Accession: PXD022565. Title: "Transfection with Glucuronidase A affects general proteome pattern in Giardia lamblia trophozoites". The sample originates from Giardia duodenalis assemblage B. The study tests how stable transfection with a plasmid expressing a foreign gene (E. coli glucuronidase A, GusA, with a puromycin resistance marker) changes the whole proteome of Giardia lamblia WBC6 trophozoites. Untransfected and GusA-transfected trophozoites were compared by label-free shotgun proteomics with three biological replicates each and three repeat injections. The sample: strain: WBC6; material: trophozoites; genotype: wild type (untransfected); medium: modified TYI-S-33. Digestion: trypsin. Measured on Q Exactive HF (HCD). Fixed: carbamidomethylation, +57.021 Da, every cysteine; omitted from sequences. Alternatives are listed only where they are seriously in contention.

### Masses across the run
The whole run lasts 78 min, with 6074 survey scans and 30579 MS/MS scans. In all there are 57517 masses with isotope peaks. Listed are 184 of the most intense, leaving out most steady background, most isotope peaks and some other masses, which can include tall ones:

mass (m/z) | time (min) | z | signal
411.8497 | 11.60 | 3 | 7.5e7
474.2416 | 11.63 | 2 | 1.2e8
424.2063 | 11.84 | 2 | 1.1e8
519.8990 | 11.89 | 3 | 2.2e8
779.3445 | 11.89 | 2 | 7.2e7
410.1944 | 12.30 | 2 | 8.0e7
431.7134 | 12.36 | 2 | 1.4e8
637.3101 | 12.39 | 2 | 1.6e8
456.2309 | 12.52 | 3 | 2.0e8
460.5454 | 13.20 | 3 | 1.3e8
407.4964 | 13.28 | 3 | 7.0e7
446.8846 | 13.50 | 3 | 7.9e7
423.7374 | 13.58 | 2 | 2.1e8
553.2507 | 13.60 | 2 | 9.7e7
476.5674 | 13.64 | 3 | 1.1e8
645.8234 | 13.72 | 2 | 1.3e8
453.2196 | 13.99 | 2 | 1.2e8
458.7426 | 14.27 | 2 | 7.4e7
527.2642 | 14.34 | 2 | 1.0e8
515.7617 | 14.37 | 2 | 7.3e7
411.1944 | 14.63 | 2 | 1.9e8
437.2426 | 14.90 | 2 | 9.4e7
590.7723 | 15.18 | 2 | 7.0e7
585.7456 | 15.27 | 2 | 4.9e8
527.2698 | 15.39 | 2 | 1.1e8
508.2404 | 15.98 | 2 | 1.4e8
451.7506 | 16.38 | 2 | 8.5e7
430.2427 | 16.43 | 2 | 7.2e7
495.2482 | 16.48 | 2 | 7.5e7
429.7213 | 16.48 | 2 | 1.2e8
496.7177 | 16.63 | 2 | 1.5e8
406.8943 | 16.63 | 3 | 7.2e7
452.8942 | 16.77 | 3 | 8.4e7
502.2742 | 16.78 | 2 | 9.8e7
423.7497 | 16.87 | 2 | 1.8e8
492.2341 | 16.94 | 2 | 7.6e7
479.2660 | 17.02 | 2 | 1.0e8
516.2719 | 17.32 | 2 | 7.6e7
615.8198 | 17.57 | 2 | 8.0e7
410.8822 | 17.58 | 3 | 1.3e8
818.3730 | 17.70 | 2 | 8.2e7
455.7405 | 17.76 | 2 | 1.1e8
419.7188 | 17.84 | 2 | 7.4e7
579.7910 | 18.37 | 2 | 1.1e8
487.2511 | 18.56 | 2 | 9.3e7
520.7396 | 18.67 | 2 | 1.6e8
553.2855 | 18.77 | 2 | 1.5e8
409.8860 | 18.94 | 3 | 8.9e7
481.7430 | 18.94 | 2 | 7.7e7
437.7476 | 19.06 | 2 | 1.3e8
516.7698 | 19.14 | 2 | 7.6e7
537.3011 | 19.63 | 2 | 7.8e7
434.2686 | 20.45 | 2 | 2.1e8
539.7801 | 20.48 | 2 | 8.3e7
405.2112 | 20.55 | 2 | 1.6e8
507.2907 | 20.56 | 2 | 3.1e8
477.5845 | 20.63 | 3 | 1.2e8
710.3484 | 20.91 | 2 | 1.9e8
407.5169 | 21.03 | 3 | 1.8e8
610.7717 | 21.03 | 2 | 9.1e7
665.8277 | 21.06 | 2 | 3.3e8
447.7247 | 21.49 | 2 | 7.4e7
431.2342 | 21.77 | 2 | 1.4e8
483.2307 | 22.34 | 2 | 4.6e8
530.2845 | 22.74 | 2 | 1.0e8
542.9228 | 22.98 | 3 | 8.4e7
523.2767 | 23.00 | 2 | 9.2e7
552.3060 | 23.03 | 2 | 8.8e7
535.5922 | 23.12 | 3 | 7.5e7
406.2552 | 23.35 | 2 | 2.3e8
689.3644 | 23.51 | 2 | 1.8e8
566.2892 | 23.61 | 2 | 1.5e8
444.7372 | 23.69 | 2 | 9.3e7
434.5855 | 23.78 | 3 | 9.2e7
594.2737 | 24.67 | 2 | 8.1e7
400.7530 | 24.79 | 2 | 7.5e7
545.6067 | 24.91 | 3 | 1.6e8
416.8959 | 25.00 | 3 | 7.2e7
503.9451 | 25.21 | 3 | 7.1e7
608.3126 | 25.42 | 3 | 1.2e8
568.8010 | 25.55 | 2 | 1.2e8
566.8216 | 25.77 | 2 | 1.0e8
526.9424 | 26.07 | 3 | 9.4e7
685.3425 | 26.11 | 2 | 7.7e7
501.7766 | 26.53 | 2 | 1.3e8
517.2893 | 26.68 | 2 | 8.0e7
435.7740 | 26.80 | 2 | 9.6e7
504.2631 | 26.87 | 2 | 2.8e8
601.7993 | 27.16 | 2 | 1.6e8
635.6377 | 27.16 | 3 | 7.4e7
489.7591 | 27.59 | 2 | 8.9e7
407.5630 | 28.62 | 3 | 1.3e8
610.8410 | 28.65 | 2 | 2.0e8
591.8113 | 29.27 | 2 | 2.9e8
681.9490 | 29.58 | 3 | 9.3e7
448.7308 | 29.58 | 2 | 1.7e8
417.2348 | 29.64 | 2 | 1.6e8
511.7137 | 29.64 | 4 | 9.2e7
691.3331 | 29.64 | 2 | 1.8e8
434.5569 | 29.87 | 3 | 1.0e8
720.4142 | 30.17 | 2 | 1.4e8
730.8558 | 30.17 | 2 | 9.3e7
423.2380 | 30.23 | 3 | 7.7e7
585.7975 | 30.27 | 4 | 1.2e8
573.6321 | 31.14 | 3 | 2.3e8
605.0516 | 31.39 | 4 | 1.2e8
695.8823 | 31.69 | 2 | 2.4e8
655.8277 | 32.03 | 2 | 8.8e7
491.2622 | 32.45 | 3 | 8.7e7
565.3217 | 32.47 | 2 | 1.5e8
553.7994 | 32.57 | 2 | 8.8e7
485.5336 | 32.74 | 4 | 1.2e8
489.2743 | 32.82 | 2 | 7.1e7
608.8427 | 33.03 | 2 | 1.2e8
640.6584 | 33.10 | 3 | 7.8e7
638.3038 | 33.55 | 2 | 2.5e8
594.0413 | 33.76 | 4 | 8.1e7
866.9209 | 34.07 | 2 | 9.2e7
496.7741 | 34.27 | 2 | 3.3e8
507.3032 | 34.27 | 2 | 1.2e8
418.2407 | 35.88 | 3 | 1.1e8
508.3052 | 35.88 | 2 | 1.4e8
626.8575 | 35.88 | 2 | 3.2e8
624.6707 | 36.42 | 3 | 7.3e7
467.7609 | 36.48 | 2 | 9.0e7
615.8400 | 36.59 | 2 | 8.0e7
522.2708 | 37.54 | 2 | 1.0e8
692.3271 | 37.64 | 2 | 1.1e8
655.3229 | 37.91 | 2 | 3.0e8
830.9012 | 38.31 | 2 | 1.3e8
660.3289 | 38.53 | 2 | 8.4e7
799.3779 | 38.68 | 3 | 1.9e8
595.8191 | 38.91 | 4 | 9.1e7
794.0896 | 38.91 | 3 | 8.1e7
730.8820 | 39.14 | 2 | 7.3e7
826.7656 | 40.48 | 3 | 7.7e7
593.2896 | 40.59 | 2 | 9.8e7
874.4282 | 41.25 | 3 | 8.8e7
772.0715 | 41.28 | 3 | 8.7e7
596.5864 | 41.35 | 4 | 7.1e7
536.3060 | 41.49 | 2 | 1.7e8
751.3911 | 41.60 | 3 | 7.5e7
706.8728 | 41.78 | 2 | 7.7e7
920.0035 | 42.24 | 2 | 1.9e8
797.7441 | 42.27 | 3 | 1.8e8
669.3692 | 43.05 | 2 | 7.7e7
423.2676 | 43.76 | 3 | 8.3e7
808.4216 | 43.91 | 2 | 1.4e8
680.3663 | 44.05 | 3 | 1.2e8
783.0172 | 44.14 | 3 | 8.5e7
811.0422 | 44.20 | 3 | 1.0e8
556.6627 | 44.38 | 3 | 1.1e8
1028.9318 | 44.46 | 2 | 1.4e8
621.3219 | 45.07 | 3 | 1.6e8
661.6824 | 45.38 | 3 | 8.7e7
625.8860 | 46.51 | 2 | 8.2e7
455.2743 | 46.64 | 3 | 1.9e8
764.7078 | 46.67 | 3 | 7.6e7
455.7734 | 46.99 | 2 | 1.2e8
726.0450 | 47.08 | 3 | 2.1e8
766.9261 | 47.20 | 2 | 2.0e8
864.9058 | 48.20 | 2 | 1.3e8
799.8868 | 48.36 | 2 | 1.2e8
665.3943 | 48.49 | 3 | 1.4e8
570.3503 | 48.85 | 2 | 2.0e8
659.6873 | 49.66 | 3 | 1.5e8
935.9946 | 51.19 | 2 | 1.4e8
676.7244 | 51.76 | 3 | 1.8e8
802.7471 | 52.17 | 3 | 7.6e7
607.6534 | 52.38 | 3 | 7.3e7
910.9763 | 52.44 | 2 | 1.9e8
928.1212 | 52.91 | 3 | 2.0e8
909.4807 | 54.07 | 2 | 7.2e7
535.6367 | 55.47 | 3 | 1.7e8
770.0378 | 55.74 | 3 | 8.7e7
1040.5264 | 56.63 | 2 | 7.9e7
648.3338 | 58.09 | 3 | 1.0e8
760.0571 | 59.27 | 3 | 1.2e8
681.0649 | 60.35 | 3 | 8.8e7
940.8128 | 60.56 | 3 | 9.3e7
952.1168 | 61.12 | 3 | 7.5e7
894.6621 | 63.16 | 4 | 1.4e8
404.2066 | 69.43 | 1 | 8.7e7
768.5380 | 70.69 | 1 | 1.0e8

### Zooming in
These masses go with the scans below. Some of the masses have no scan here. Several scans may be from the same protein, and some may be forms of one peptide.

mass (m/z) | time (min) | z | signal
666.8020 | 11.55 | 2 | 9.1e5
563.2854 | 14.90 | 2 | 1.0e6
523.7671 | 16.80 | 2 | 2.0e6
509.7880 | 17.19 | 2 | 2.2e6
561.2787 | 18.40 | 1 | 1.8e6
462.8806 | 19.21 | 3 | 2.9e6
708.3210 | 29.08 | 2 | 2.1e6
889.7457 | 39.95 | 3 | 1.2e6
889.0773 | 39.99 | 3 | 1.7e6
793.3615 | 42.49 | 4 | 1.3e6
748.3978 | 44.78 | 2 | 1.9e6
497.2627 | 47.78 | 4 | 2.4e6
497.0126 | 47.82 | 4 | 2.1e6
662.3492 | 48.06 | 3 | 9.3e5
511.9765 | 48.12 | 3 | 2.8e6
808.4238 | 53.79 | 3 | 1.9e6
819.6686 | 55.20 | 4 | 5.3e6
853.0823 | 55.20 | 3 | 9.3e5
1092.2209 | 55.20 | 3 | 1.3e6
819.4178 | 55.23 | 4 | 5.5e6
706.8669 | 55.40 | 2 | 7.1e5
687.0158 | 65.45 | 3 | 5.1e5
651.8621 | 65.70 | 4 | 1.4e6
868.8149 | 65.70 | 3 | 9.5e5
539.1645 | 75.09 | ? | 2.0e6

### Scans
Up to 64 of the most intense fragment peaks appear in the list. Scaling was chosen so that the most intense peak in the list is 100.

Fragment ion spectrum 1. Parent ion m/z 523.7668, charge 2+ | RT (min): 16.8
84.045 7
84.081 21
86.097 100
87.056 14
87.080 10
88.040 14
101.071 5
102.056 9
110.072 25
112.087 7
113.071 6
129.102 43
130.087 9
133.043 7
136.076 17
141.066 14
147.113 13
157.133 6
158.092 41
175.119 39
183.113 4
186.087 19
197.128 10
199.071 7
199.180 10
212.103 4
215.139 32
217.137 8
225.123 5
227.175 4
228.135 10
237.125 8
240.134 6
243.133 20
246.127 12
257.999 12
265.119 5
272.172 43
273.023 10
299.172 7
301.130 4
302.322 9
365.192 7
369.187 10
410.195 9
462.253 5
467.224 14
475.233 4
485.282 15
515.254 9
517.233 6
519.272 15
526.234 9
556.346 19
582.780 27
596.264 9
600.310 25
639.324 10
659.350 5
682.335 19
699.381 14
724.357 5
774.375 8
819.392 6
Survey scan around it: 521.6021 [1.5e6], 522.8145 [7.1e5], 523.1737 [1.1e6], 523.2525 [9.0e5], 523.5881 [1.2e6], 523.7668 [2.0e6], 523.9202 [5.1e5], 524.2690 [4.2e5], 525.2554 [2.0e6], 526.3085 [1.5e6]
Annotation: y1 +R (175.119), y4 +AIC (519.272), y5 +Y (682.335), y6 +H (819.392), y6²⁺ (410.195), y7²⁺ +N (467.224), b2 +IN (228.135), b3 +H (365.192), y1-NH3 (158.092), parent-NH3²⁺ (515.254), imm. L/I (86.097), imm. N (87.056), imm. H (110.072), imm. R-NH3 (112.087), imm. C(cam) (133.043), imm. Y (136.076)
Candidate: INHYAICR, probability 90%
Source protein: Kinase/ NEK / Serine/threonine protein kinase (QR46_0386, A0A132NZM4)

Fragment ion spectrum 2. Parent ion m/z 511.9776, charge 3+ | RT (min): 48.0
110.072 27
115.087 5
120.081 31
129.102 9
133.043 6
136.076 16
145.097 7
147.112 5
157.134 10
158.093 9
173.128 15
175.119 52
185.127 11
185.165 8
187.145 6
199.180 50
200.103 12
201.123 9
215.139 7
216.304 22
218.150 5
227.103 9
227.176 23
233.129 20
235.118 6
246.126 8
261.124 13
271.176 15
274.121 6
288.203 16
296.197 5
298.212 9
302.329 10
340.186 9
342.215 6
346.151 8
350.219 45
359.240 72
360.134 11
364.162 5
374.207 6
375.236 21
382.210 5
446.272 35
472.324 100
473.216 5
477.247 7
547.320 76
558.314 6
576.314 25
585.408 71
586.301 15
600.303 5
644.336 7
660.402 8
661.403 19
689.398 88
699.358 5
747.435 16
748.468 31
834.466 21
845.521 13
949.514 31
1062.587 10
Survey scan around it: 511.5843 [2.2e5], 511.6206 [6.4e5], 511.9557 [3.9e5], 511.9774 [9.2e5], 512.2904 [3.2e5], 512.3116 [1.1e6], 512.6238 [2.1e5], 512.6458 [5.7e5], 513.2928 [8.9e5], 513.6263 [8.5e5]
Annotation: y1 +R (175.119), y2 +I (288.203), y3 +A (359.240), y4 +I (472.324), y5 +L (585.408), y6 +Y (748.468), y7 +P (845.521), b3 +IVH (350.219), b5 +PE (576.314), b6 +I (689.398), b8 +PY (949.514), y1-NH3 (158.093), y2-NH3 (271.176), y3-NH3 (342.215), a2 (185.165), a6 (661.403), internal IA-CO (157.134), internal IA (185.127), internal PE (227.103), internal PY-CO (233.129), internal HP (235.118), internal PY (261.124), internal PEI (340.186), internal HPE-H2O (346.151), internal HPE (364.162), internal IPY (374.207), internal HPEI (477.247), internal PEIPY (600.303), imm. H (110.072), imm. Y (136.076)
Candidate: IVHPEIPYLIAIR, probability 99%
Source protein: Kinase/ NEK / Serine/threonine protein kinase (QR46_0386, A0A132NZM4)
Likely also present: LIAQCISSITASLR (3+, m/z 511.62): b2 (227.176), b3 (298.212), y3 (375.236), y4 (446.272), y5 (547.320), b5 (586.301), y6 (660.402), y7 (747.435), y8 (834.466)

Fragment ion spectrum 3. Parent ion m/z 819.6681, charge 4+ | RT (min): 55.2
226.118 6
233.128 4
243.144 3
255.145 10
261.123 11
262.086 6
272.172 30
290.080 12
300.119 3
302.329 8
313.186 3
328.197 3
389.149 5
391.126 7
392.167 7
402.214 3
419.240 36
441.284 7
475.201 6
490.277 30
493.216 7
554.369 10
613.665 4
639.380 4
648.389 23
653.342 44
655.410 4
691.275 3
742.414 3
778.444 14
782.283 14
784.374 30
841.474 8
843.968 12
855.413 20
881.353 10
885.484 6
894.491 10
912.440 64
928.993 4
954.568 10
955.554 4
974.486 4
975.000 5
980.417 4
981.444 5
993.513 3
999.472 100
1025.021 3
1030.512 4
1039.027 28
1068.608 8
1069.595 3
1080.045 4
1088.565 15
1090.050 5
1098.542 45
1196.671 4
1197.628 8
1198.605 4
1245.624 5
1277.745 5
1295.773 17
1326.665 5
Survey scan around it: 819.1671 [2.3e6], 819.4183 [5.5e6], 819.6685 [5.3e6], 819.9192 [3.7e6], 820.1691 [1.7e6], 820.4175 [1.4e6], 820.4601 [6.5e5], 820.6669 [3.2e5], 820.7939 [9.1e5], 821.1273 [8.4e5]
Annotation: y2 +PR (272.172), y3 +F (419.240), y4 +A (490.277), y5 +Y (653.342), y6 +M (784.374), y7 +A (855.413), y8 +G (912.440), y9 +S (999.472), y10 +V (1098.542), y11 +V (1197.628), y12 +E (1326.665), b3 +KAQ (328.197), b4 +I (441.284), b5 +L (554.369), b6 +T (655.410), b8 +EG (841.474), b9 +L (954.568), b10 +N (1068.608), b12 +KV (1295.773), b12²⁺ (648.389), b14²⁺ +PY (778.444), b15²⁺ +M (843.968), b16²⁺ +T (894.491), b17²⁺ +C (974.486), b18²⁺ +E (1039.027), b19²⁺ +V (1088.565), b23²⁺ (1245.624), y2-NH3 (255.145), y3-NH3 (402.214), y9-H2O (981.444), b12-H2O (1277.745), b12-H2O²⁺ (639.380), b16-H2O²⁺ (885.484), b18-NH3²⁺ (1030.512), b19-NH3²⁺ (1080.045), internal PY-CO (233.128), internal NK (243.144), internal PY (261.123), internal TC (262.086), internal CE (290.080), internal AQI (313.186), internal CEV (389.149), internal TCE (391.126), internal PYM (392.167), internal PYMTCE (782.283)
Candidate: KAQILTEGLNKVPYMTCEVVSGAMYAFPR with an M+2 precursor, probability 99%

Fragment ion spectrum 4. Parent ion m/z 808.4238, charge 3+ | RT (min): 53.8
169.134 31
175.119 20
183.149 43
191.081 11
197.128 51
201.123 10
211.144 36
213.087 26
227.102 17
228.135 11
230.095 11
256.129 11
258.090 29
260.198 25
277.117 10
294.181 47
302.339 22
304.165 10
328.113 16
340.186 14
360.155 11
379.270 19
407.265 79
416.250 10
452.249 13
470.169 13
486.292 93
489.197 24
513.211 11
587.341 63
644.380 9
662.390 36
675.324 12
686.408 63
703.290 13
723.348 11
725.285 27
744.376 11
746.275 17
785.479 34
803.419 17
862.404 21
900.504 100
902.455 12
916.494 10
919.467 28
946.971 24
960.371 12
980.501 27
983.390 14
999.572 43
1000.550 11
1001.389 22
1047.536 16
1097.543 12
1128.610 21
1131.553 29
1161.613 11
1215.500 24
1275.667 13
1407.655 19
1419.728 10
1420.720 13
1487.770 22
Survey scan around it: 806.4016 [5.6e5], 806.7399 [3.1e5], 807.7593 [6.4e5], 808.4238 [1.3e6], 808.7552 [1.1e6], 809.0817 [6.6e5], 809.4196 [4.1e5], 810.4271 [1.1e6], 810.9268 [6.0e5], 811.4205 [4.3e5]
Annotation: y1 +R (175.119), y2 +E (304.165), y5 +EEL (675.324), y6 +K (803.419), y7 +L (916.494), y8 +M (1047.536), y11 +QML (1419.728), b8 (902.455), b2-NH3 (211.144), b13-NH3²⁺ (744.376), y11 iso1 (1420.720)
Candidate: KVYAPDDIVQMLMLKEELER with an M+3 precursor, probability 60% / KVYAPDDIVQ[Deamidated]MLMLKEELER with an M+2 precursor, probability 15%
The 1 Da shift has two readings: isotope or deamidation.
Source protein: Kinase/ NEK / Serine/threonine protein kinase (QR46_0386, A0A132NZM4), if the peptide is right

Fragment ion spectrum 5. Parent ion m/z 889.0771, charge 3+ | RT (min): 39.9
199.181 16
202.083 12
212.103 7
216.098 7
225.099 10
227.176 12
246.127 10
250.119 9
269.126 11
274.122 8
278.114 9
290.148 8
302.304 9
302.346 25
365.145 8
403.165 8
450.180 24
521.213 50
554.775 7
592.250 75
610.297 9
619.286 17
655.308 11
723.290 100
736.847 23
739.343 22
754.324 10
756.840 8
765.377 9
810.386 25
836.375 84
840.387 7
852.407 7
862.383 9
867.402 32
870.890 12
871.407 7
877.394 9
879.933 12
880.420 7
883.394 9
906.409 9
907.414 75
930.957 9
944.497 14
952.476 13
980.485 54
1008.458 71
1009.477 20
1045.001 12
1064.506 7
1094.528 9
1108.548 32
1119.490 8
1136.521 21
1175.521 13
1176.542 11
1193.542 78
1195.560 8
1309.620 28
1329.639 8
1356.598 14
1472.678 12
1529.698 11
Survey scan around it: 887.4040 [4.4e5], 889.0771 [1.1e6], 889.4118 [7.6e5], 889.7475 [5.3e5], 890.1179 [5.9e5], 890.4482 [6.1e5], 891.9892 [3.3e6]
Annotation: y2 +DR (290.148), y3 +C (450.180), y4 +A (521.213), y5 +A (592.250), y6 +M (723.290), y7 +L (836.375), y8 +A (907.414), y9 +T (1008.458), y10 +Q (1136.521), y11 +G (1193.542), y12 +Y (1356.598), b2 +LL (227.176), b5 +MDH (610.297), b6 +E (739.343), b7 +A (810.386), b8 +G (867.402), b9 +I (980.485), b10 +Q (1108.548), b10²⁺ (554.775), b12 +SN (1309.620), b12²⁺ (655.308), b13 +Y (1472.678), b13²⁺ (736.847), b14 +G (1529.698), y10-NH3 (1119.490), y11-H2O (1175.521), b14-NH3²⁺ (756.840), b16-NH3²⁺ (871.407), b20-NH3²⁺ (1064.506), a2 (199.181), parent-NH3³⁺ (883.394), internal SN (202.083), internal QS (216.098), internal NY-CO (250.119), internal MAA (274.122), internal NY (278.114), internal SNY (365.145)
Candidate: LLMDHEAGIQSNYGQTALMAACDR, probability 99%
Source protein: Kinase/ NEK / Serine/threonine protein kinase (QR46_0386, A0A132NZM4)

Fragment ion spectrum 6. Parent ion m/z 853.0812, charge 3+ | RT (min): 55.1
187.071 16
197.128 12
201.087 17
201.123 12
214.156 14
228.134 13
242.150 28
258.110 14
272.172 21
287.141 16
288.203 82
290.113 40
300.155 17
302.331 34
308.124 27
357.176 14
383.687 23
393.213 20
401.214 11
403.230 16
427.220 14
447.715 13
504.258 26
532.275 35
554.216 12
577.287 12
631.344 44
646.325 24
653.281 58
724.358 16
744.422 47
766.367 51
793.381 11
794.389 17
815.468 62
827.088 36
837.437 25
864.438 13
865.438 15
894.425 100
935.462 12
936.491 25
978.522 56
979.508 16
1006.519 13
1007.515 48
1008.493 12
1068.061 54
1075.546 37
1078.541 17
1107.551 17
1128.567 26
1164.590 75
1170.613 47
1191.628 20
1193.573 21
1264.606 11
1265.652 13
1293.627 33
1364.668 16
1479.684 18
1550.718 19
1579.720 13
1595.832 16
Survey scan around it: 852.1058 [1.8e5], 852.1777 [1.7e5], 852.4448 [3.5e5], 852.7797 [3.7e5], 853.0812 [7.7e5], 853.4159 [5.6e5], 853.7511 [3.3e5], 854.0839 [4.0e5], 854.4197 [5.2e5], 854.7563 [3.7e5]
Annotation: y2 +LR (288.203), y3 +D (403.230), y4 +E (532.275), y5 +V (631.344), y6 +L (744.422), y7 +A (815.468), y8 +Y (978.522), y9 +E (1107.551), y10 +G (1164.590), y11 +E (1293.627), y12 +A (1364.668), y13 +D (1479.684), y14 +A (1550.718), b5 (554.216), b6 +V (653.281), b7 +L (766.367), b7²⁺ (383.687), b8 +Q (894.425), b8²⁺ (447.715), b9 +I (1007.515), b9²⁺ (504.258), b10 +A (1078.541), b11 +D (1193.573), b12 +A (1264.606), b15 +EGE (1579.720), a9 (979.508), internal AD (187.071), internal AE (201.087), internal LQ-CO (214.156), internal LQ (242.150), internal ADA (258.110), internal IAD (300.155)
Candidate: HNGMNVLQIADAEGEYALVEDLR, probability 99%
Source protein: Kinase/ NEK / Serine/threonine protein kinase (QR46_0386, A0A132NZM4)

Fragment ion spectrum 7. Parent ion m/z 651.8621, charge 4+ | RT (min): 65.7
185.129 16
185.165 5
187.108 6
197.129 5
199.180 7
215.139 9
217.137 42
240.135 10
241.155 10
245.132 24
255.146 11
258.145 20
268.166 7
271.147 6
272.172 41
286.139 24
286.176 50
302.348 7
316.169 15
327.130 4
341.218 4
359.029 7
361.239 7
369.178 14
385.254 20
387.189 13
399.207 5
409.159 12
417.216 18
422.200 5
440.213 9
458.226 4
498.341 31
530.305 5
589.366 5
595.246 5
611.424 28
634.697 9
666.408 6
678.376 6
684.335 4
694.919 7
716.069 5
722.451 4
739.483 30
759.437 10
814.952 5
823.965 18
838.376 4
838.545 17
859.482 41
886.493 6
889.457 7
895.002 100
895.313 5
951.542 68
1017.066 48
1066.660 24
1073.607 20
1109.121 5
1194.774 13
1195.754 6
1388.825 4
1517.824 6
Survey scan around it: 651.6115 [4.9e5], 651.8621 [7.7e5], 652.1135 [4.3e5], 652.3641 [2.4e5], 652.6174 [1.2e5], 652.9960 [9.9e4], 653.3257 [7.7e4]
Annotation: y2 +PR (272.172), y3 +I (385.254), y4 +L (498.341), y5 +L (611.424), y6 +Q (739.483), y7 +V (838.545), y9 +DI (1066.660), y10 +K (1194.774), y11²⁺ +H (666.408), y12 +G (1388.825), y12²⁺ (694.919), y13²⁺ +E (759.437), y14²⁺ +E (823.965), y15²⁺ +A (859.482), y16²⁺ +A (895.002), y17²⁺ +I (951.542), y17³⁺ (634.697), y18²⁺ +M (1017.066), y18³⁺ (678.376), y19²⁺ +L (1073.607), y19³⁺ (716.069), y20²⁺ +A (1109.121), b3 +DGI (286.139), b4 +T (387.189), b5 +A (458.226), y2-NH3 (255.146), y6-NH3 (722.451), y10-NH3²⁺ (589.366), y14-H2O²⁺ (814.952), y16-NH3²⁺ (886.493), b4-H2O (369.178), b5-H2O (440.213), b7-H2O (684.335), a3 (258.145), internal AL (185.129), internal IT-H2O (197.129), internal IT (215.139), internal LM-CO (217.137), internal LM (245.132), internal ITA-H2O (268.166), internal ITA (286.176), internal ALM (316.169), internal IVQ (341.218), internal TALM (417.216)
Candidate: DGITALMIAAEEGHKDIVQLLIPR with an M+1 precursor, probability 99%
Source protein: Kinase/ NEK / Serine/threonine protein kinase (QR46_0386, A0A132NZM4)

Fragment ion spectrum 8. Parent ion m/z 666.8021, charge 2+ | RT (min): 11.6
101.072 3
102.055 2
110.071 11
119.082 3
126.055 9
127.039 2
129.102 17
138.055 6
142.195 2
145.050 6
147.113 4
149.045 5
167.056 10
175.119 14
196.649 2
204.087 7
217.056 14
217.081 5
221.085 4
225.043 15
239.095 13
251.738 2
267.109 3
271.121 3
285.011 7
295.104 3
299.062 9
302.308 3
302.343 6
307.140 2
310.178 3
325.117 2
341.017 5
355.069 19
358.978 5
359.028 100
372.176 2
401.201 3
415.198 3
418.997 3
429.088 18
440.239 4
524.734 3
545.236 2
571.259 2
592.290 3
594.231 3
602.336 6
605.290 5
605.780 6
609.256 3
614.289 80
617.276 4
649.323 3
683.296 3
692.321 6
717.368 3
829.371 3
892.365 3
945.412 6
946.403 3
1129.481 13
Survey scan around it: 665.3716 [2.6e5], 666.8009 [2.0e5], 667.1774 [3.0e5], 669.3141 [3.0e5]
Annotation: y1 +R (175.119), y3 +QH (440.239), y5 +HD (692.321), y6 +H (829.371), y6²⁺ (415.198), y8²⁺ +EM (545.236), b3 +IEE (372.176), b7 (892.365), imm. Q (101.072), imm. E (102.055), imm. H (110.071)
Candidate: IEEMHHDQHR with an M+1 precursor, probability 75%
Source protein: Kinase/ NEK / Serine/threonine protein kinase (QR46_0386, A0A132NZM4), if the peptide is right

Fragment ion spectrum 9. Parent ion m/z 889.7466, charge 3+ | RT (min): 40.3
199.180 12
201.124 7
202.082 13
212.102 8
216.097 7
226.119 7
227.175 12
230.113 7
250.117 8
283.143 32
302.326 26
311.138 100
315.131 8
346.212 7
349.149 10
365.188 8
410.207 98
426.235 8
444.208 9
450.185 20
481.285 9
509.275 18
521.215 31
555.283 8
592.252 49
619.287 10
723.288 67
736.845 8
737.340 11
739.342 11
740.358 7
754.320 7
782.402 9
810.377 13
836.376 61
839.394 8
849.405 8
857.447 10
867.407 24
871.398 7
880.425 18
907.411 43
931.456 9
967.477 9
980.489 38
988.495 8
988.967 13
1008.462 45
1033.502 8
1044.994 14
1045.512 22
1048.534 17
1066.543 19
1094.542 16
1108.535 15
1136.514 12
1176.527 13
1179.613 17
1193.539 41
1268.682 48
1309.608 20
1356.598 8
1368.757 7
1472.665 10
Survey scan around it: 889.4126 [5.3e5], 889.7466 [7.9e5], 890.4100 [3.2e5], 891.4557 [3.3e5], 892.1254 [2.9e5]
Annotation: y3 +CDR (450.185), y4 +A (521.215), y5 +A (592.252), y6 +M (723.288), y7 +L (836.376), y8 +A (907.411), y9 +T (1008.462), y10 +Q (1136.514), y11 +G (1193.539), y12 +Y (1356.598), b2 +LL (227.175), b6 (739.342), b7 +A (810.377), b8 +G (867.407), b9 +I (980.489), b10 +Q (1108.535), b12 +SN (1309.608), b13 +Y (1472.665), b13²⁺ (736.845), y11-NH3 (1176.527), b8-H2O (849.405), b16-NH3²⁺ (871.398), a2 (199.180), internal SN (202.082), internal QT-H2O (212.102), internal QS (216.097), internal QT (230.113), internal YGQ (349.149), b13²⁺ iso1 (737.340)
Candidate: LLMDHEAGIQSNYGQTALMAACDR with an M+2 precursor, probability 99%
Source protein: Kinase/ NEK / Serine/threonine protein kinase (QR46_0386, A0A132NZM4)

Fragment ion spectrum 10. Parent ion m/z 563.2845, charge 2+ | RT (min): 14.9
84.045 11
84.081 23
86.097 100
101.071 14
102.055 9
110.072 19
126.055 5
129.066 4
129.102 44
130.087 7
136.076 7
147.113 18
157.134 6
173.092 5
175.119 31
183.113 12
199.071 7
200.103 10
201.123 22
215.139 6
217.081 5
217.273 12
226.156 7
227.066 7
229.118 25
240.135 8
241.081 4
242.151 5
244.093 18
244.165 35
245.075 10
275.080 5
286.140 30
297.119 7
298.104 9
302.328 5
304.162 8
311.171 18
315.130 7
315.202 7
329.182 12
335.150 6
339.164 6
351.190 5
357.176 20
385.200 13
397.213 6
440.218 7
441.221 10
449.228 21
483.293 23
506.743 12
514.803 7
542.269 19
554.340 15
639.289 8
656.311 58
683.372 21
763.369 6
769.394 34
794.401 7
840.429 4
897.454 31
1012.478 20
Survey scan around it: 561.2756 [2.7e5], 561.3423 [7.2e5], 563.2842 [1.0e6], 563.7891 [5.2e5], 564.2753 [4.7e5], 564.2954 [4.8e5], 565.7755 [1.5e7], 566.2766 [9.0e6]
Annotation: y1 +R (175.119), y2 +E (304.162), y3 +H (441.221), y4 +T (542.269), y5 +N (656.311), y6 +I (769.394), y6²⁺ (385.200), y7 +A (840.429), y8 +G (897.454), y8²⁺ (449.228), y9 +D (1012.478), y9²⁺ (506.743), b2 +LD (229.118), b3 +G (286.140), b4 +A (357.176), y5-NH3 (639.289), b4-H2O (339.164), a2 (201.123), a4 (329.182), internal GA-CO (101.071), internal GA (129.066), internal GAI (242.151), internal DGA (244.093), imm. E-H2O (84.045), imm. L/I (86.097), imm. E (102.055), imm. H (110.072)
Candidate: LDGAINTHER, probability 99%

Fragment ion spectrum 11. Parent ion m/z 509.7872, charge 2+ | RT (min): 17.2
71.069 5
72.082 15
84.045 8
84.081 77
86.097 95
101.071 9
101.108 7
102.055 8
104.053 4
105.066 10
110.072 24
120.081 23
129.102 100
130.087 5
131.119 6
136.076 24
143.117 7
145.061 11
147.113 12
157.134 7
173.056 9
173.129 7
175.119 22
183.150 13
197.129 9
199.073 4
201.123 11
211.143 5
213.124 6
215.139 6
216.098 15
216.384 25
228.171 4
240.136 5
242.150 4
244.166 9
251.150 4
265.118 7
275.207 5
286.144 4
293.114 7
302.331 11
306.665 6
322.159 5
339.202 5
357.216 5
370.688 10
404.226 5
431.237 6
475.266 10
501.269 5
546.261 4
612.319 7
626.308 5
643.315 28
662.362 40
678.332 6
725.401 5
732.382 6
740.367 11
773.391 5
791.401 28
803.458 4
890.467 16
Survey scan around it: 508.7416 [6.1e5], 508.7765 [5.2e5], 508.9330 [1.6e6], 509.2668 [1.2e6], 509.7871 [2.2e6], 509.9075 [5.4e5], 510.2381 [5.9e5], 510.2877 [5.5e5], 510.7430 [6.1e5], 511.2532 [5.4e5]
Annotation: y1 +R (175.119), y5 (662.362), y6 +E (791.401), y7 +V (890.467), b2 +KV (228.171), b3 +E (357.216), y6-H2O (773.391), b2-NH3 (211.143), b3-H2O (339.202), a1 (101.108), parent-NH3²⁺ (501.269), imm. V (72.082), imm. E-H2O (84.045), imm. K-NH3 (84.081), imm. L/I (86.097), imm. E (102.055), imm. Y (136.076)
Candidate: KVEPYLNR, probability 99%
Source protein: Kinase/ NEK / Serine/threonine protein kinase (QR46_0386, A0A132NZM4)

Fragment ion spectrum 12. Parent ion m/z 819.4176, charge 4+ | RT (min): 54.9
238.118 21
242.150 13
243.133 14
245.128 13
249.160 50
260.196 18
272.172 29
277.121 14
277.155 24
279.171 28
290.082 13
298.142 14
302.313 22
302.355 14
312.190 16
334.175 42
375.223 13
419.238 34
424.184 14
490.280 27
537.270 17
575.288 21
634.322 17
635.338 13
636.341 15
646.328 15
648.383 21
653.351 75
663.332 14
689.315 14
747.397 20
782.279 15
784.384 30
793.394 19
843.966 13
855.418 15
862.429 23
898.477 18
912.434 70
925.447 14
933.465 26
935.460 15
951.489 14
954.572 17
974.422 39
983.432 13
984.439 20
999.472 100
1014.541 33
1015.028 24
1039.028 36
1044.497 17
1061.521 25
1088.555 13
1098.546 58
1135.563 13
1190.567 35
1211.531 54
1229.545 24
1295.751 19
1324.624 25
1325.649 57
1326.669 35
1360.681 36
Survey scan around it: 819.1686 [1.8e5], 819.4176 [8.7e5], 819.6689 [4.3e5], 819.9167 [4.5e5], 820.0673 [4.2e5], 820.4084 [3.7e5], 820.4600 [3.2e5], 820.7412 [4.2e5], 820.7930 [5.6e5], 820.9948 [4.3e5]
Annotation: y2 +PR (272.172), y3 +F (419.238), y4 +A (490.280), y5 +Y (653.351), y6 +M (784.384), y7 +A (855.418), y8 +G (912.434), y9 +S (999.472), y10 +V (1098.546), y12 +EV (1326.669), b9 (954.572), b12 +NKV (1295.751), b12²⁺ (648.383), b15²⁺ +PYM (843.966), b18²⁺ +TCE (1039.028), b19²⁺ +V (1088.555)
Candidate: KAQILTEGLNKVPYMTCEVVSGAMYAFPR with an M+1 precursor, probability 99%

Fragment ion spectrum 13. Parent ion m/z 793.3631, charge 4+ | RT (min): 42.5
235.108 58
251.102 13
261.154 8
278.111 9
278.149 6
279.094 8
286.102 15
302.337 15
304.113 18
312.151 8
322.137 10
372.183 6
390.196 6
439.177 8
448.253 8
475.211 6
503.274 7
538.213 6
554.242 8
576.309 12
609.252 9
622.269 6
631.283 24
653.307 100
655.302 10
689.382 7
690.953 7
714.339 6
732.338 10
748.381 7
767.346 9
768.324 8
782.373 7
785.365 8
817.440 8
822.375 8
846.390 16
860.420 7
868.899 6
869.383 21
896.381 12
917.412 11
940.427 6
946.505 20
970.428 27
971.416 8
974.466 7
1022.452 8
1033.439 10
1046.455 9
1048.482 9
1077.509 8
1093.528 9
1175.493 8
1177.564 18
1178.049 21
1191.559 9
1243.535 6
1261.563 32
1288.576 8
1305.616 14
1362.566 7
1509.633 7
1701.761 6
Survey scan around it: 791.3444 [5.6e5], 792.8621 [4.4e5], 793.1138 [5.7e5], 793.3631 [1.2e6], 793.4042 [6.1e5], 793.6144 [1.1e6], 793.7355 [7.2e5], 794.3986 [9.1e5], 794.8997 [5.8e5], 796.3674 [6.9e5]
Annotation: y5 (653.307), y6 +D (768.324), y7 +T (869.383), y8 +T (970.428), y9²⁺ +H (554.242), y11 +PG (1261.563), y11²⁺ (631.283), y20²⁺ (1177.564), y20³⁺ (785.365), b2 +YA (235.108), b3 +S (322.137), b5 +TD (538.213), b20³⁺ (767.346), y11-H2O (1243.535), y11-H2O²⁺ (622.269), b18-H2O²⁺ (1022.452), internal YS (251.102), internal YN (278.111), internal DY (279.094), internal STD-H2O (286.102), internal STD (304.113)
Candidate: YASTDYNPDVYKEIFTPGHTTDPMYSR with an M+2 precursor, probability 85%
Source protein: Kinase/ NEK / Serine/threonine protein kinase (QR46_0386, A0A132NZM4)

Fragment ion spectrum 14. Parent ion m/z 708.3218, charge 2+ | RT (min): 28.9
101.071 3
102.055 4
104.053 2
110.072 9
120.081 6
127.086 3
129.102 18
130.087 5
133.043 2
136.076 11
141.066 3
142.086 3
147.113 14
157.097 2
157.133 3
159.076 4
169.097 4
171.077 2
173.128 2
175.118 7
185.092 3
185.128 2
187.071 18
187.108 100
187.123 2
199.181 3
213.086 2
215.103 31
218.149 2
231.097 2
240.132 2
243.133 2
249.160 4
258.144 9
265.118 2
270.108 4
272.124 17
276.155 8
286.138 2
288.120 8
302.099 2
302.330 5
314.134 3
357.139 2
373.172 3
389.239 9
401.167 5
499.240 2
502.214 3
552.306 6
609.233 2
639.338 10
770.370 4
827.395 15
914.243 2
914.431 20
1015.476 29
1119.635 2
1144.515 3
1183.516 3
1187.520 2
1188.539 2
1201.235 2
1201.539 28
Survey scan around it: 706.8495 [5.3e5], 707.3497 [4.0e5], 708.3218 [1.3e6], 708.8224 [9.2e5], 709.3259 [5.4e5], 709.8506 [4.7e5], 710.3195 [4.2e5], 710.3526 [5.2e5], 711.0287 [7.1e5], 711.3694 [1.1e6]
Annotation: y1 +K (147.113), y2 +E (276.155), y3 +I (389.239), y4 +Y (552.306), y5 +S (639.338), y6 +M (770.370), y7 +G (827.395), y8 +S (914.431), y9 +T (1015.476), y10 +E (1144.515), y11 +G (1201.539), b2 +DV (215.103), b3 +G (272.124), b4 +E (401.167), b5 +T (502.214), y1-H2O (129.102), y1-NH3 (130.087), y2-H2O (258.144), y9-H2O²⁺ (499.240), a2 (187.108), a4 (373.172), internal VG (157.097), internal GE-CO (159.076), internal GE (187.071), internal ET-H2O (213.086), internal ET (231.097), internal IE (243.133), internal GET-H2O (270.108), internal VGE (286.138), internal GET (288.120), imm. E (102.055), imm. M (104.053), imm. Y (136.076)
Candidate: DVGETSGMSYIEK, probability 99%

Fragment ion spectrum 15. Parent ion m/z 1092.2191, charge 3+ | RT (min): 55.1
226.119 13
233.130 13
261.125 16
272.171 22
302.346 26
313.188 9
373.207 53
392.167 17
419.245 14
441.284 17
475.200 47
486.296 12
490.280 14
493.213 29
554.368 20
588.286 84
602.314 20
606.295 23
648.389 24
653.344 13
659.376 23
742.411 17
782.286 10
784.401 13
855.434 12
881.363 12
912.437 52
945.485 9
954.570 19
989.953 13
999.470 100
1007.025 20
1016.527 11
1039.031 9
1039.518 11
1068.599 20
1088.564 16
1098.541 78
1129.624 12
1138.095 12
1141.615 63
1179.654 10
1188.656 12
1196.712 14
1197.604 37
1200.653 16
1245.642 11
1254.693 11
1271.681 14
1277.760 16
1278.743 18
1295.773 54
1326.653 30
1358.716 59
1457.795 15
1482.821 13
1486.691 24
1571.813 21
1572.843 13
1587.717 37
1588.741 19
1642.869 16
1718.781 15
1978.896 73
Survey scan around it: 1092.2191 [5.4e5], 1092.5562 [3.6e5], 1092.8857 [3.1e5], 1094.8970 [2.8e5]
Annotation: y2 +PR (272.171), y3 +F (419.245), y4 +A (490.280), y5 +Y (653.344), y7 +AM (855.434), y8 +G (912.437), y9 +S (999.470), y10 +V (1098.541), y11 +V (1197.604), y12 +E (1326.653), y13 +C (1486.691), y14 +T (1587.717), y15 +M (1718.781), y17 +PY (1978.896), y17²⁺ (989.953), b4 (441.284), b5 +L (554.368), b9 (954.570), b10 +N (1068.599), b11 +K (1196.712), b12 +V (1295.773), b12²⁺ (648.389), b18²⁺ (1039.031), b19²⁺ +V (1088.564), b20²⁺ +V (1138.095), b23²⁺ +SGA (1245.642), b12-H2O (1277.760), b12-NH3 (1278.743), internal PY-CO (233.130), internal PY (261.125), internal AQI (313.188), internal PYM (392.167), internal PYMT (493.213), internal PYMTCE (782.286)
Candidate: KAQILTEGLNKVPYMTCEVVSGAMYAFPR with an M+1 precursor, probability 99%

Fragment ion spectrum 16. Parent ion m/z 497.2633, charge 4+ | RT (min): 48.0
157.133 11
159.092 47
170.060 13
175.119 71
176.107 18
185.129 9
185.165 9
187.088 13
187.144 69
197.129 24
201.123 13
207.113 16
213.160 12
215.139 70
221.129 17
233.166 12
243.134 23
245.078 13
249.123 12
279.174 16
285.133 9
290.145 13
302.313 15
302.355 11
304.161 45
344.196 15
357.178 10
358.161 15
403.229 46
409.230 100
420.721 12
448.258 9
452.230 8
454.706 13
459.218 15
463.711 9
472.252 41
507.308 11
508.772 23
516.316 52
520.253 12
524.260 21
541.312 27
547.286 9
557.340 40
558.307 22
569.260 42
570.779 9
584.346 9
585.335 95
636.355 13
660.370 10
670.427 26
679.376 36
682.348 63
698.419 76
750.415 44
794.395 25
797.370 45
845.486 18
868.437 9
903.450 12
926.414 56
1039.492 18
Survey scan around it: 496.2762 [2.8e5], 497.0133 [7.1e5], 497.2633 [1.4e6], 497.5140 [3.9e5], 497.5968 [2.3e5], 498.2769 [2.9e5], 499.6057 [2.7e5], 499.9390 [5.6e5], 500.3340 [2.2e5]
Annotation: y1 +R (175.119), y3 +PH (409.230), y4 +C (569.260), y4²⁺ (285.133), y5 +L (682.348), y6 +D (797.370), y7 +E (926.414), y7²⁺ (463.711), y8 +L (1039.492), y8²⁺ (520.253), y9²⁺ +T (570.779), b4 (472.252), b5 +I (585.335), b6 +L (698.419), b7 +F (845.486), y7-H2O²⁺ (454.706), a5 (557.340), a6 (670.427), internal LED (358.161)
Candidate: VRDTILFTLEDLCPHR with an M+1 precursor, probability 99%

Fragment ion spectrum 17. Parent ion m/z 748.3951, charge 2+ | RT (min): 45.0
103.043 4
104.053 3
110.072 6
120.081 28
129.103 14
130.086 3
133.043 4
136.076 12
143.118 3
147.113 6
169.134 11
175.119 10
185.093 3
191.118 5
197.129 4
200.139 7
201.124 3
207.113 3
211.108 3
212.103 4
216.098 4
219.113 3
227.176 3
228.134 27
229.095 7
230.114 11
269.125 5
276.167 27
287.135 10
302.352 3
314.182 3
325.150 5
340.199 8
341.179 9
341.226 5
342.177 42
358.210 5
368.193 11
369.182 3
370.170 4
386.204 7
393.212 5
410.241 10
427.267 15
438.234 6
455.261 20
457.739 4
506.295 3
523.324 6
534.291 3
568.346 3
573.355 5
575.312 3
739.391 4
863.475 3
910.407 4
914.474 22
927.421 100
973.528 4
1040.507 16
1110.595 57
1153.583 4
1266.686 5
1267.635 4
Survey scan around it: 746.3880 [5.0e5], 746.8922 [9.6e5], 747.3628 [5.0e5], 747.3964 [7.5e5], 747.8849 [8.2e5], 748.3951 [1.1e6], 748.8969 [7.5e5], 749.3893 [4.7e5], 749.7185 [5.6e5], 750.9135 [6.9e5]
Annotation: y1 +R (175.119), y4 +LVW (573.355), y7 +PED (914.474), y7²⁺ (457.739), y9 +PV (1110.595), y11 +GV (1266.686), b2 +QT (230.114), b3 +G (287.135), b4 +V (386.204), b2-H2O (212.103), b3-H2O (269.125), b4-H2O (368.193), b4-NH3 (369.182), a4 (358.210), parent-H2O²⁺ (739.391)
Candidate: QTGVPVPEDLVWR, probability 99%
Source protein: Kinase/ NEK / Serine/threonine protein kinase (QR46_0386, A0A132NZM4)

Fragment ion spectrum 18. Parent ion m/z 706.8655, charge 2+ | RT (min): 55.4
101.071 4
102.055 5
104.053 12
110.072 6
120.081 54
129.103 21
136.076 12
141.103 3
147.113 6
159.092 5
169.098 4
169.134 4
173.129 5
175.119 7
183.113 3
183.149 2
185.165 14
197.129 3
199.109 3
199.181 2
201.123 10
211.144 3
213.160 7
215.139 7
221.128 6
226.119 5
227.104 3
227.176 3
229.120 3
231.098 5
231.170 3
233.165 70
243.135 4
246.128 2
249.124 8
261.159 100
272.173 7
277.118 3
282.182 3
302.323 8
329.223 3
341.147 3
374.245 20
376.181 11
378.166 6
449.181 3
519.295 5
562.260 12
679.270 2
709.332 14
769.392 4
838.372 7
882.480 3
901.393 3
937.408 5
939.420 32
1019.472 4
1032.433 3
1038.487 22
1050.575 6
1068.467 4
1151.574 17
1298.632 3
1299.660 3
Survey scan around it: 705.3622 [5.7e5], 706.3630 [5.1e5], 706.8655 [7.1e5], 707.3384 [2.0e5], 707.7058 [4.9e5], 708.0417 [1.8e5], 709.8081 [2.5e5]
Annotation: y1 +K (147.113), y3 +DN (376.181), y4 +W (562.260), y5 +F (709.332), y6 +E (838.372), y7 +T (939.420), y8 +V (1038.487), y10 +FL (1298.632), b2 +LF (261.159), b3 +L (374.245), b9 (1151.574), y1-H2O (129.103), a2 (233.165), internal VT-CO (173.129), internal VT-H2O (183.113), internal LV-CO (185.165), internal VT (201.123), internal LV (213.160), internal TE (231.098), internal EF-CO (249.124), internal EF (277.118), internal TEF (378.166), internal FWD (449.181), imm. E (102.055), imm. F (120.081), imm. W (159.092)
Candidate: LFLVTEFWDNK with an M+1 precursor, probability 99%
Source protein: Kinase/ NEK / Serine/threonine protein kinase (QR46_0386, A0A132NZM4)

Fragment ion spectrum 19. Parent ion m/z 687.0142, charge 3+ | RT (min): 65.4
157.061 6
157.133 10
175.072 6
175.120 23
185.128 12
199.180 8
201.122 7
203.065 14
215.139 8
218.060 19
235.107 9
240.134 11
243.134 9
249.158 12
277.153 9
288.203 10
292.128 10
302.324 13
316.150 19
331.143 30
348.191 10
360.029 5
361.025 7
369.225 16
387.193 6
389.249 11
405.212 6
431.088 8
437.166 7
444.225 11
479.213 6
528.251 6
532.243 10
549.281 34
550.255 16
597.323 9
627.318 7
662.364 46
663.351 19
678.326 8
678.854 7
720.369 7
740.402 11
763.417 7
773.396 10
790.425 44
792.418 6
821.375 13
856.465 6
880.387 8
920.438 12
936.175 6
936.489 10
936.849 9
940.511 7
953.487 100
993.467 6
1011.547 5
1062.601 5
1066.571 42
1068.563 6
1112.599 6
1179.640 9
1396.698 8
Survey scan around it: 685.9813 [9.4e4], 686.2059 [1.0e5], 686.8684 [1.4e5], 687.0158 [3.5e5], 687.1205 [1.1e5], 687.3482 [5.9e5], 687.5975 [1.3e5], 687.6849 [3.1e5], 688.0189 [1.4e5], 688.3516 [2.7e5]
Annotation: y1 +R (175.120), y2 +L (288.203), y3 +T (389.249), y4 +C (549.281), y5 +L (662.364), y6 +Q (790.425), y7 +Y (953.487), y8 +I (1066.571), y11 +GCI (1396.698), b2 +SD (203.065), b3 +I (316.150), b4 +Y (479.213), b5 +A (550.255), b8 +LGC (880.387), b9 +I (993.467), y6-NH3 (773.396), b5-H2O (532.243), a2 (175.072), internal AL-CO (157.133), internal AL (185.128), internal TL (215.139), internal GC (218.060), internal YA (235.107), internal IY-CO (249.158), internal IY (277.153), internal YQ (292.128), internal LGC (331.143), internal IYA (348.191), internal IYQ (405.212), internal LGCI (444.225)
Candidate: SDIYALGCIIYQLCTLR, probability 99%
Source protein: Kinase/ NEK / Serine/threonine protein kinase (QR46_0386, A0A132NZM4)

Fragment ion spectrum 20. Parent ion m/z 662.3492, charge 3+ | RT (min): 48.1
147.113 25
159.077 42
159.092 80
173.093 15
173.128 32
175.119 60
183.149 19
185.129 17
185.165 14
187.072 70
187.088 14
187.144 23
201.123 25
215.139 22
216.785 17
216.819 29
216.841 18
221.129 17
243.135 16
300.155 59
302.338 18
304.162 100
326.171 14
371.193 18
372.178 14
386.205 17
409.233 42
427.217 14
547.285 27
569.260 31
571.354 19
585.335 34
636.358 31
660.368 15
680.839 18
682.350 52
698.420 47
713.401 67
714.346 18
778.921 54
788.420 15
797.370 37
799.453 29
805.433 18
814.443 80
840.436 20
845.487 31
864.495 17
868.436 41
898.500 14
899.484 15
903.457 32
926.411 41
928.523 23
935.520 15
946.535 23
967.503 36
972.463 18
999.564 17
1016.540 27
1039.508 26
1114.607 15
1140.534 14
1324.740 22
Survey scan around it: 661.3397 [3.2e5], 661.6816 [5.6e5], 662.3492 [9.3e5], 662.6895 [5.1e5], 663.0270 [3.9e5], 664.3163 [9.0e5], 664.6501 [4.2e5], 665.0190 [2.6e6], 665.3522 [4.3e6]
Annotation: y1 +R (175.119), y3 +PH (409.233), y4 +C (569.260), y5 +L (682.350), y6 +D (797.370), y7 +E (926.411), y8 +L (1039.508), y9 +T (1140.534), b5 (585.335), b6 +L (698.420), b7 +F (845.487), b8 +T (946.535), b8-H2O (928.523)
Candidate: VRDTILFTLEDLCPHR, probability 99%

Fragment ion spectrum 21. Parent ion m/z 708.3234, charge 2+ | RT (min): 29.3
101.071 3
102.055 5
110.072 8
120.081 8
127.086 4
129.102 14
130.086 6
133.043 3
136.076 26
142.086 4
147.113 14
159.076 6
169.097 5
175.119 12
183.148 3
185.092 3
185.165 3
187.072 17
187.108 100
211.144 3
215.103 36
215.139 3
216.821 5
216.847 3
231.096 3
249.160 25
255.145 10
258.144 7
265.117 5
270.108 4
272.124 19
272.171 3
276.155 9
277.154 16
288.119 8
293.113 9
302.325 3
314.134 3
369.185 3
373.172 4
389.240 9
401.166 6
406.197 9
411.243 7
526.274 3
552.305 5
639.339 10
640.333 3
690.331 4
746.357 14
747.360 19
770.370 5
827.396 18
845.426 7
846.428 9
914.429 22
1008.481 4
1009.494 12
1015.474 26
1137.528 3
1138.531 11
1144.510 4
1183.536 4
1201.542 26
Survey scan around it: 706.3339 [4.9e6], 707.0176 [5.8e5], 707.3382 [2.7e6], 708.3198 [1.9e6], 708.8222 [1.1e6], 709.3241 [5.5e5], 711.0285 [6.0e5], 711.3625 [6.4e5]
Same precursor as scan 14 and at about the same time. Shared peaks include that scan's y4, y5, y6, y7, y8, y9, y10 and y11.
Annotation: y1 +K (147.113), y2 +E (276.155), y3 +I (389.240), y4 +Y (552.305), y5 +S (639.339), y6 +M (770.370), y7 +G (827.396), y8 +S (914.429), y9 +T (1015.474), y10 +E (1144.510), y11 +G (1201.542), b2 +DV (215.103), b3 +G (272.124), b4 +E (401.166), y1-H2O (129.102), y1-NH3 (130.086), y2-H2O (258.144), y11-H2O (1183.536), a2 (187.108), a4 (373.172), internal GE-CO (159.076), internal GE (187.072), internal ET (231.096), internal YI-CO (249.160), internal GET-H2O (270.108), internal YI (277.154), internal GET (288.119), internal YIE (406.197), imm. E (102.055), imm. Y (136.076)
Candidate: DVGETSGMSYIEK, probability 99%

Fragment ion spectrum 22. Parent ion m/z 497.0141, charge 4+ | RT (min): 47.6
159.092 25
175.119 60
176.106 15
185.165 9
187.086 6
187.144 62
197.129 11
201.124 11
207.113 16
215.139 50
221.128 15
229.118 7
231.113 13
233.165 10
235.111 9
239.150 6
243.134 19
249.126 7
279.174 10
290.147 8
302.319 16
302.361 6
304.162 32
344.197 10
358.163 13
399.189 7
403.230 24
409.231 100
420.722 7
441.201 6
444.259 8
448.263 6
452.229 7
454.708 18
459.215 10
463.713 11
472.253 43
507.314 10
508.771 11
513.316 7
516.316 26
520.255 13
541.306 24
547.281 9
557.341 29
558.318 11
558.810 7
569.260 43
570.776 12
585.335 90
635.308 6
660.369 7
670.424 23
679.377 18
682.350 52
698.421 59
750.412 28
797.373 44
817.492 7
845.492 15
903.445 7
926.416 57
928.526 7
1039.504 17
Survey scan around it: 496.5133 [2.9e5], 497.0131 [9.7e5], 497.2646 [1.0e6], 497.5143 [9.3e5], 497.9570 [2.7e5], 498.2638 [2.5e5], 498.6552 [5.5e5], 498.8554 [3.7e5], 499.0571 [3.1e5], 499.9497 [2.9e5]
The same neutral mass as scan 20, in a different charge state and at about the same time. The peaks in common include that scan's b7, y1, y3, y4, y5, y6, y7 and y8.
Annotation: y1 +R (175.119), y3 +PH (409.231), y4 +C (569.260), y5 +L (682.350), y6 +D (797.373), y6²⁺ (399.189), y7 +E (926.416), y7²⁺ (463.713), y8 +L (1039.504), y8²⁺ (520.255), y9²⁺ +T (570.776), b4 (472.253), b5 +I (585.335), b6 +L (698.421), b7 +F (845.492), y7-H2O²⁺ (454.708), y10-H2O²⁺ (635.308), b2-NH3 (239.150), b8-H2O (928.526), a4 (444.259), a5 (557.341), a6 (670.424), a7 (817.492), internal TI-CO (187.144), internal TI-H2O (197.129), internal DL-CO (201.124), internal TI (215.139), internal FT-CO (221.128), internal DL (229.118), internal FT-H2O (231.113), internal LE (243.134), internal FT (249.126), internal LED (358.163)
Candidate: VRDTILFTLEDLCPHR, probability 99%

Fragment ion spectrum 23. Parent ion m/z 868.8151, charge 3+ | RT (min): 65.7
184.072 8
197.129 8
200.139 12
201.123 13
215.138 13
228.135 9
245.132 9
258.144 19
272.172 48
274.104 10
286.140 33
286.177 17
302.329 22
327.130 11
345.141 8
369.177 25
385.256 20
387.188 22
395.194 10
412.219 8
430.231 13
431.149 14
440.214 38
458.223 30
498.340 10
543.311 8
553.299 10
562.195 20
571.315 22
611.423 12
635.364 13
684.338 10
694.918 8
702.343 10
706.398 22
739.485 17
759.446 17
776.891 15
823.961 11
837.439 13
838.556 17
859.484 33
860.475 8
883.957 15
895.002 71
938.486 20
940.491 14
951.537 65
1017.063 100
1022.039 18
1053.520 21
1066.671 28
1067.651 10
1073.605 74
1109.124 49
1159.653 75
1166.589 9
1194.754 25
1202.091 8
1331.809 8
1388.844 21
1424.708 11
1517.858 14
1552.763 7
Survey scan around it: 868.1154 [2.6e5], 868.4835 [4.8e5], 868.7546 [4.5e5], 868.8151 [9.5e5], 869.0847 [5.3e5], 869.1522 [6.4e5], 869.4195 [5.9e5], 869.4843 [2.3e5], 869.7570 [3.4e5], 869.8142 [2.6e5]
Annotation: y2 +PR (272.172), y3 +I (385.256), y4 +L (498.340), y5 +L (611.423), y6 +Q (739.485), y7 +V (838.556), y9 +DI (1066.671), y10 +K (1194.754), y11 +H (1331.809), y12 +G (1388.844), y12²⁺ (694.918), y13 +E (1517.858), y13²⁺ (759.446), y14²⁺ +E (823.961), y15²⁺ +A (859.484), y16²⁺ +A (895.002), y17²⁺ +I (951.537), y18²⁺ +M (1017.063), y19²⁺ +L (1073.605), y20²⁺ +A (1109.124), y21²⁺ +T (1159.653), b3 +DGI (286.140), b4 +T (387.188), b5 +A (458.223), b6 +L (571.315), b7 +M (702.343), b4-H2O (369.177), b5-H2O (440.214), b6-H2O (553.299), b7-H2O (684.338), a3 (258.144), a5 (430.231), a6 (543.311), internal IT-H2O (197.129), internal VQ-CO (200.139), internal IT (215.138), internal VQ (228.135), internal LM (245.132), internal ITA (286.177)
Candidate: DGITALMIAAEEGHKDIVQLLIPR with an M+1 precursor, probability 99%
Source protein: Kinase/ NEK / Serine/threonine protein kinase (QR46_0386, A0A132NZM4)

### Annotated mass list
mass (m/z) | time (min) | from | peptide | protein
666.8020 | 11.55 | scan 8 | IEEMHHDQHR with an M+1 precursor (uncertain) | Kinase/ NEK / Serine/threonine protein kinase (A0A132NZM4), if the peptide is right
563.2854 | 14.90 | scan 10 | LDGAINTHER | -
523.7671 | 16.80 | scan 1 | INHYAICR | Kinase/ NEK / Serine/threonine protein kinase (A0A132NZM4)
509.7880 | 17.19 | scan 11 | KVEPYLNR | Kinase/ NEK / Serine/threonine protein kinase (A0A132NZM4)
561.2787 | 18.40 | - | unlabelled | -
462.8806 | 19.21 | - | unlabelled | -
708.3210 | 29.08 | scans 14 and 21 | DVGETSGMSYIEK | -
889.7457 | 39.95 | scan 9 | LLMDHEAGIQSNYGQTALMAACDR with an M+2 precursor | Kinase/ NEK / Serine/threonine protein kinase (A0A132NZM4)
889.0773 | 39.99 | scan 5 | LLMDHEAGIQSNYGQTALMAACDR | Kinase/ NEK / Serine/threonine protein kinase (A0A132NZM4)
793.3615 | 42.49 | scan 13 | YASTDYNPDVYKEIFTPGHTTDPMYSR with an M+2 precursor | Kinase/ NEK / Serine/threonine protein kinase (A0A132NZM4)
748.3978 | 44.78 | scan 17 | QTGVPVPEDLVWR | Kinase/ NEK / Serine/threonine protein kinase (A0A132NZM4)
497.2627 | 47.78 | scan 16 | VRDTILFTLEDLCPHR with an M+1 precursor | -
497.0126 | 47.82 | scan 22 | VRDTILFTLEDLCPHR | -
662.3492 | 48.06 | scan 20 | VRDTILFTLEDLCPHR | -
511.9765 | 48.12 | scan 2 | IVHPEIPYLIAIR | Kinase/ NEK / Serine/threonine protein kinase (A0A132NZM4)
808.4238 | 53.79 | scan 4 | KVYAPDDIVQMLMLKEELER with an M+3 precursor (uncertain) | Kinase/ NEK / Serine/threonine protein kinase (A0A132NZM4), if the peptide is right
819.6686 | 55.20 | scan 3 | KAQILTEGLNKVPYMTCEVVSGAMYAFPR with an M+2 precursor | -
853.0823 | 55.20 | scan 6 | HNGMNVLQIADAEGEYALVEDLR | Kinase/ NEK / Serine/threonine protein kinase (A0A132NZM4)
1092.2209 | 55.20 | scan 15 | KAQILTEGLNKVPYMTCEVVSGAMYAFPR with an M+1 precursor | -
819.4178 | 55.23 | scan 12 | KAQILTEGLNKVPYMTCEVVSGAMYAFPR with an M+1 precursor | -
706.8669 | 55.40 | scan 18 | LFLVTEFWDNK with an M+1 precursor | Kinase/ NEK / Serine/threonine protein kinase (A0A132NZM4)
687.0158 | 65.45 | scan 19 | SDIYALGCIIYQLCTLR | Kinase/ NEK / Serine/threonine protein kinase (A0A132NZM4)
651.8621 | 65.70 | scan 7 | DGITALMIAAEEGHKDIVQLLIPR with an M+1 precursor | Kinase/ NEK / Serine/threonine protein kinase (A0A132NZM4)
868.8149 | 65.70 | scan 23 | DGITALMIAAEEGHKDIVQLLIPR with an M+1 precursor | Kinase/ NEK / Serine/threonine protein kinase (A0A132NZM4)
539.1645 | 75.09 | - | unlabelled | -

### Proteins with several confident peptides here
- Scans 1, 2, 5, 6, 7, 9, 11, 13, 17, 18, 19 and 23: 10 peptides of Kinase/ NEK / Serine/threonine protein kinase (QR46_0386, A0A132NZM4). These scans cover residues 79-86, 99-109, 120-132, 178-190, 217-233, 317-343, 667-674, 851-874, 1018-1041 and 1109-1131 of its 1134 residues. Scans 4 and 8 may belong here too.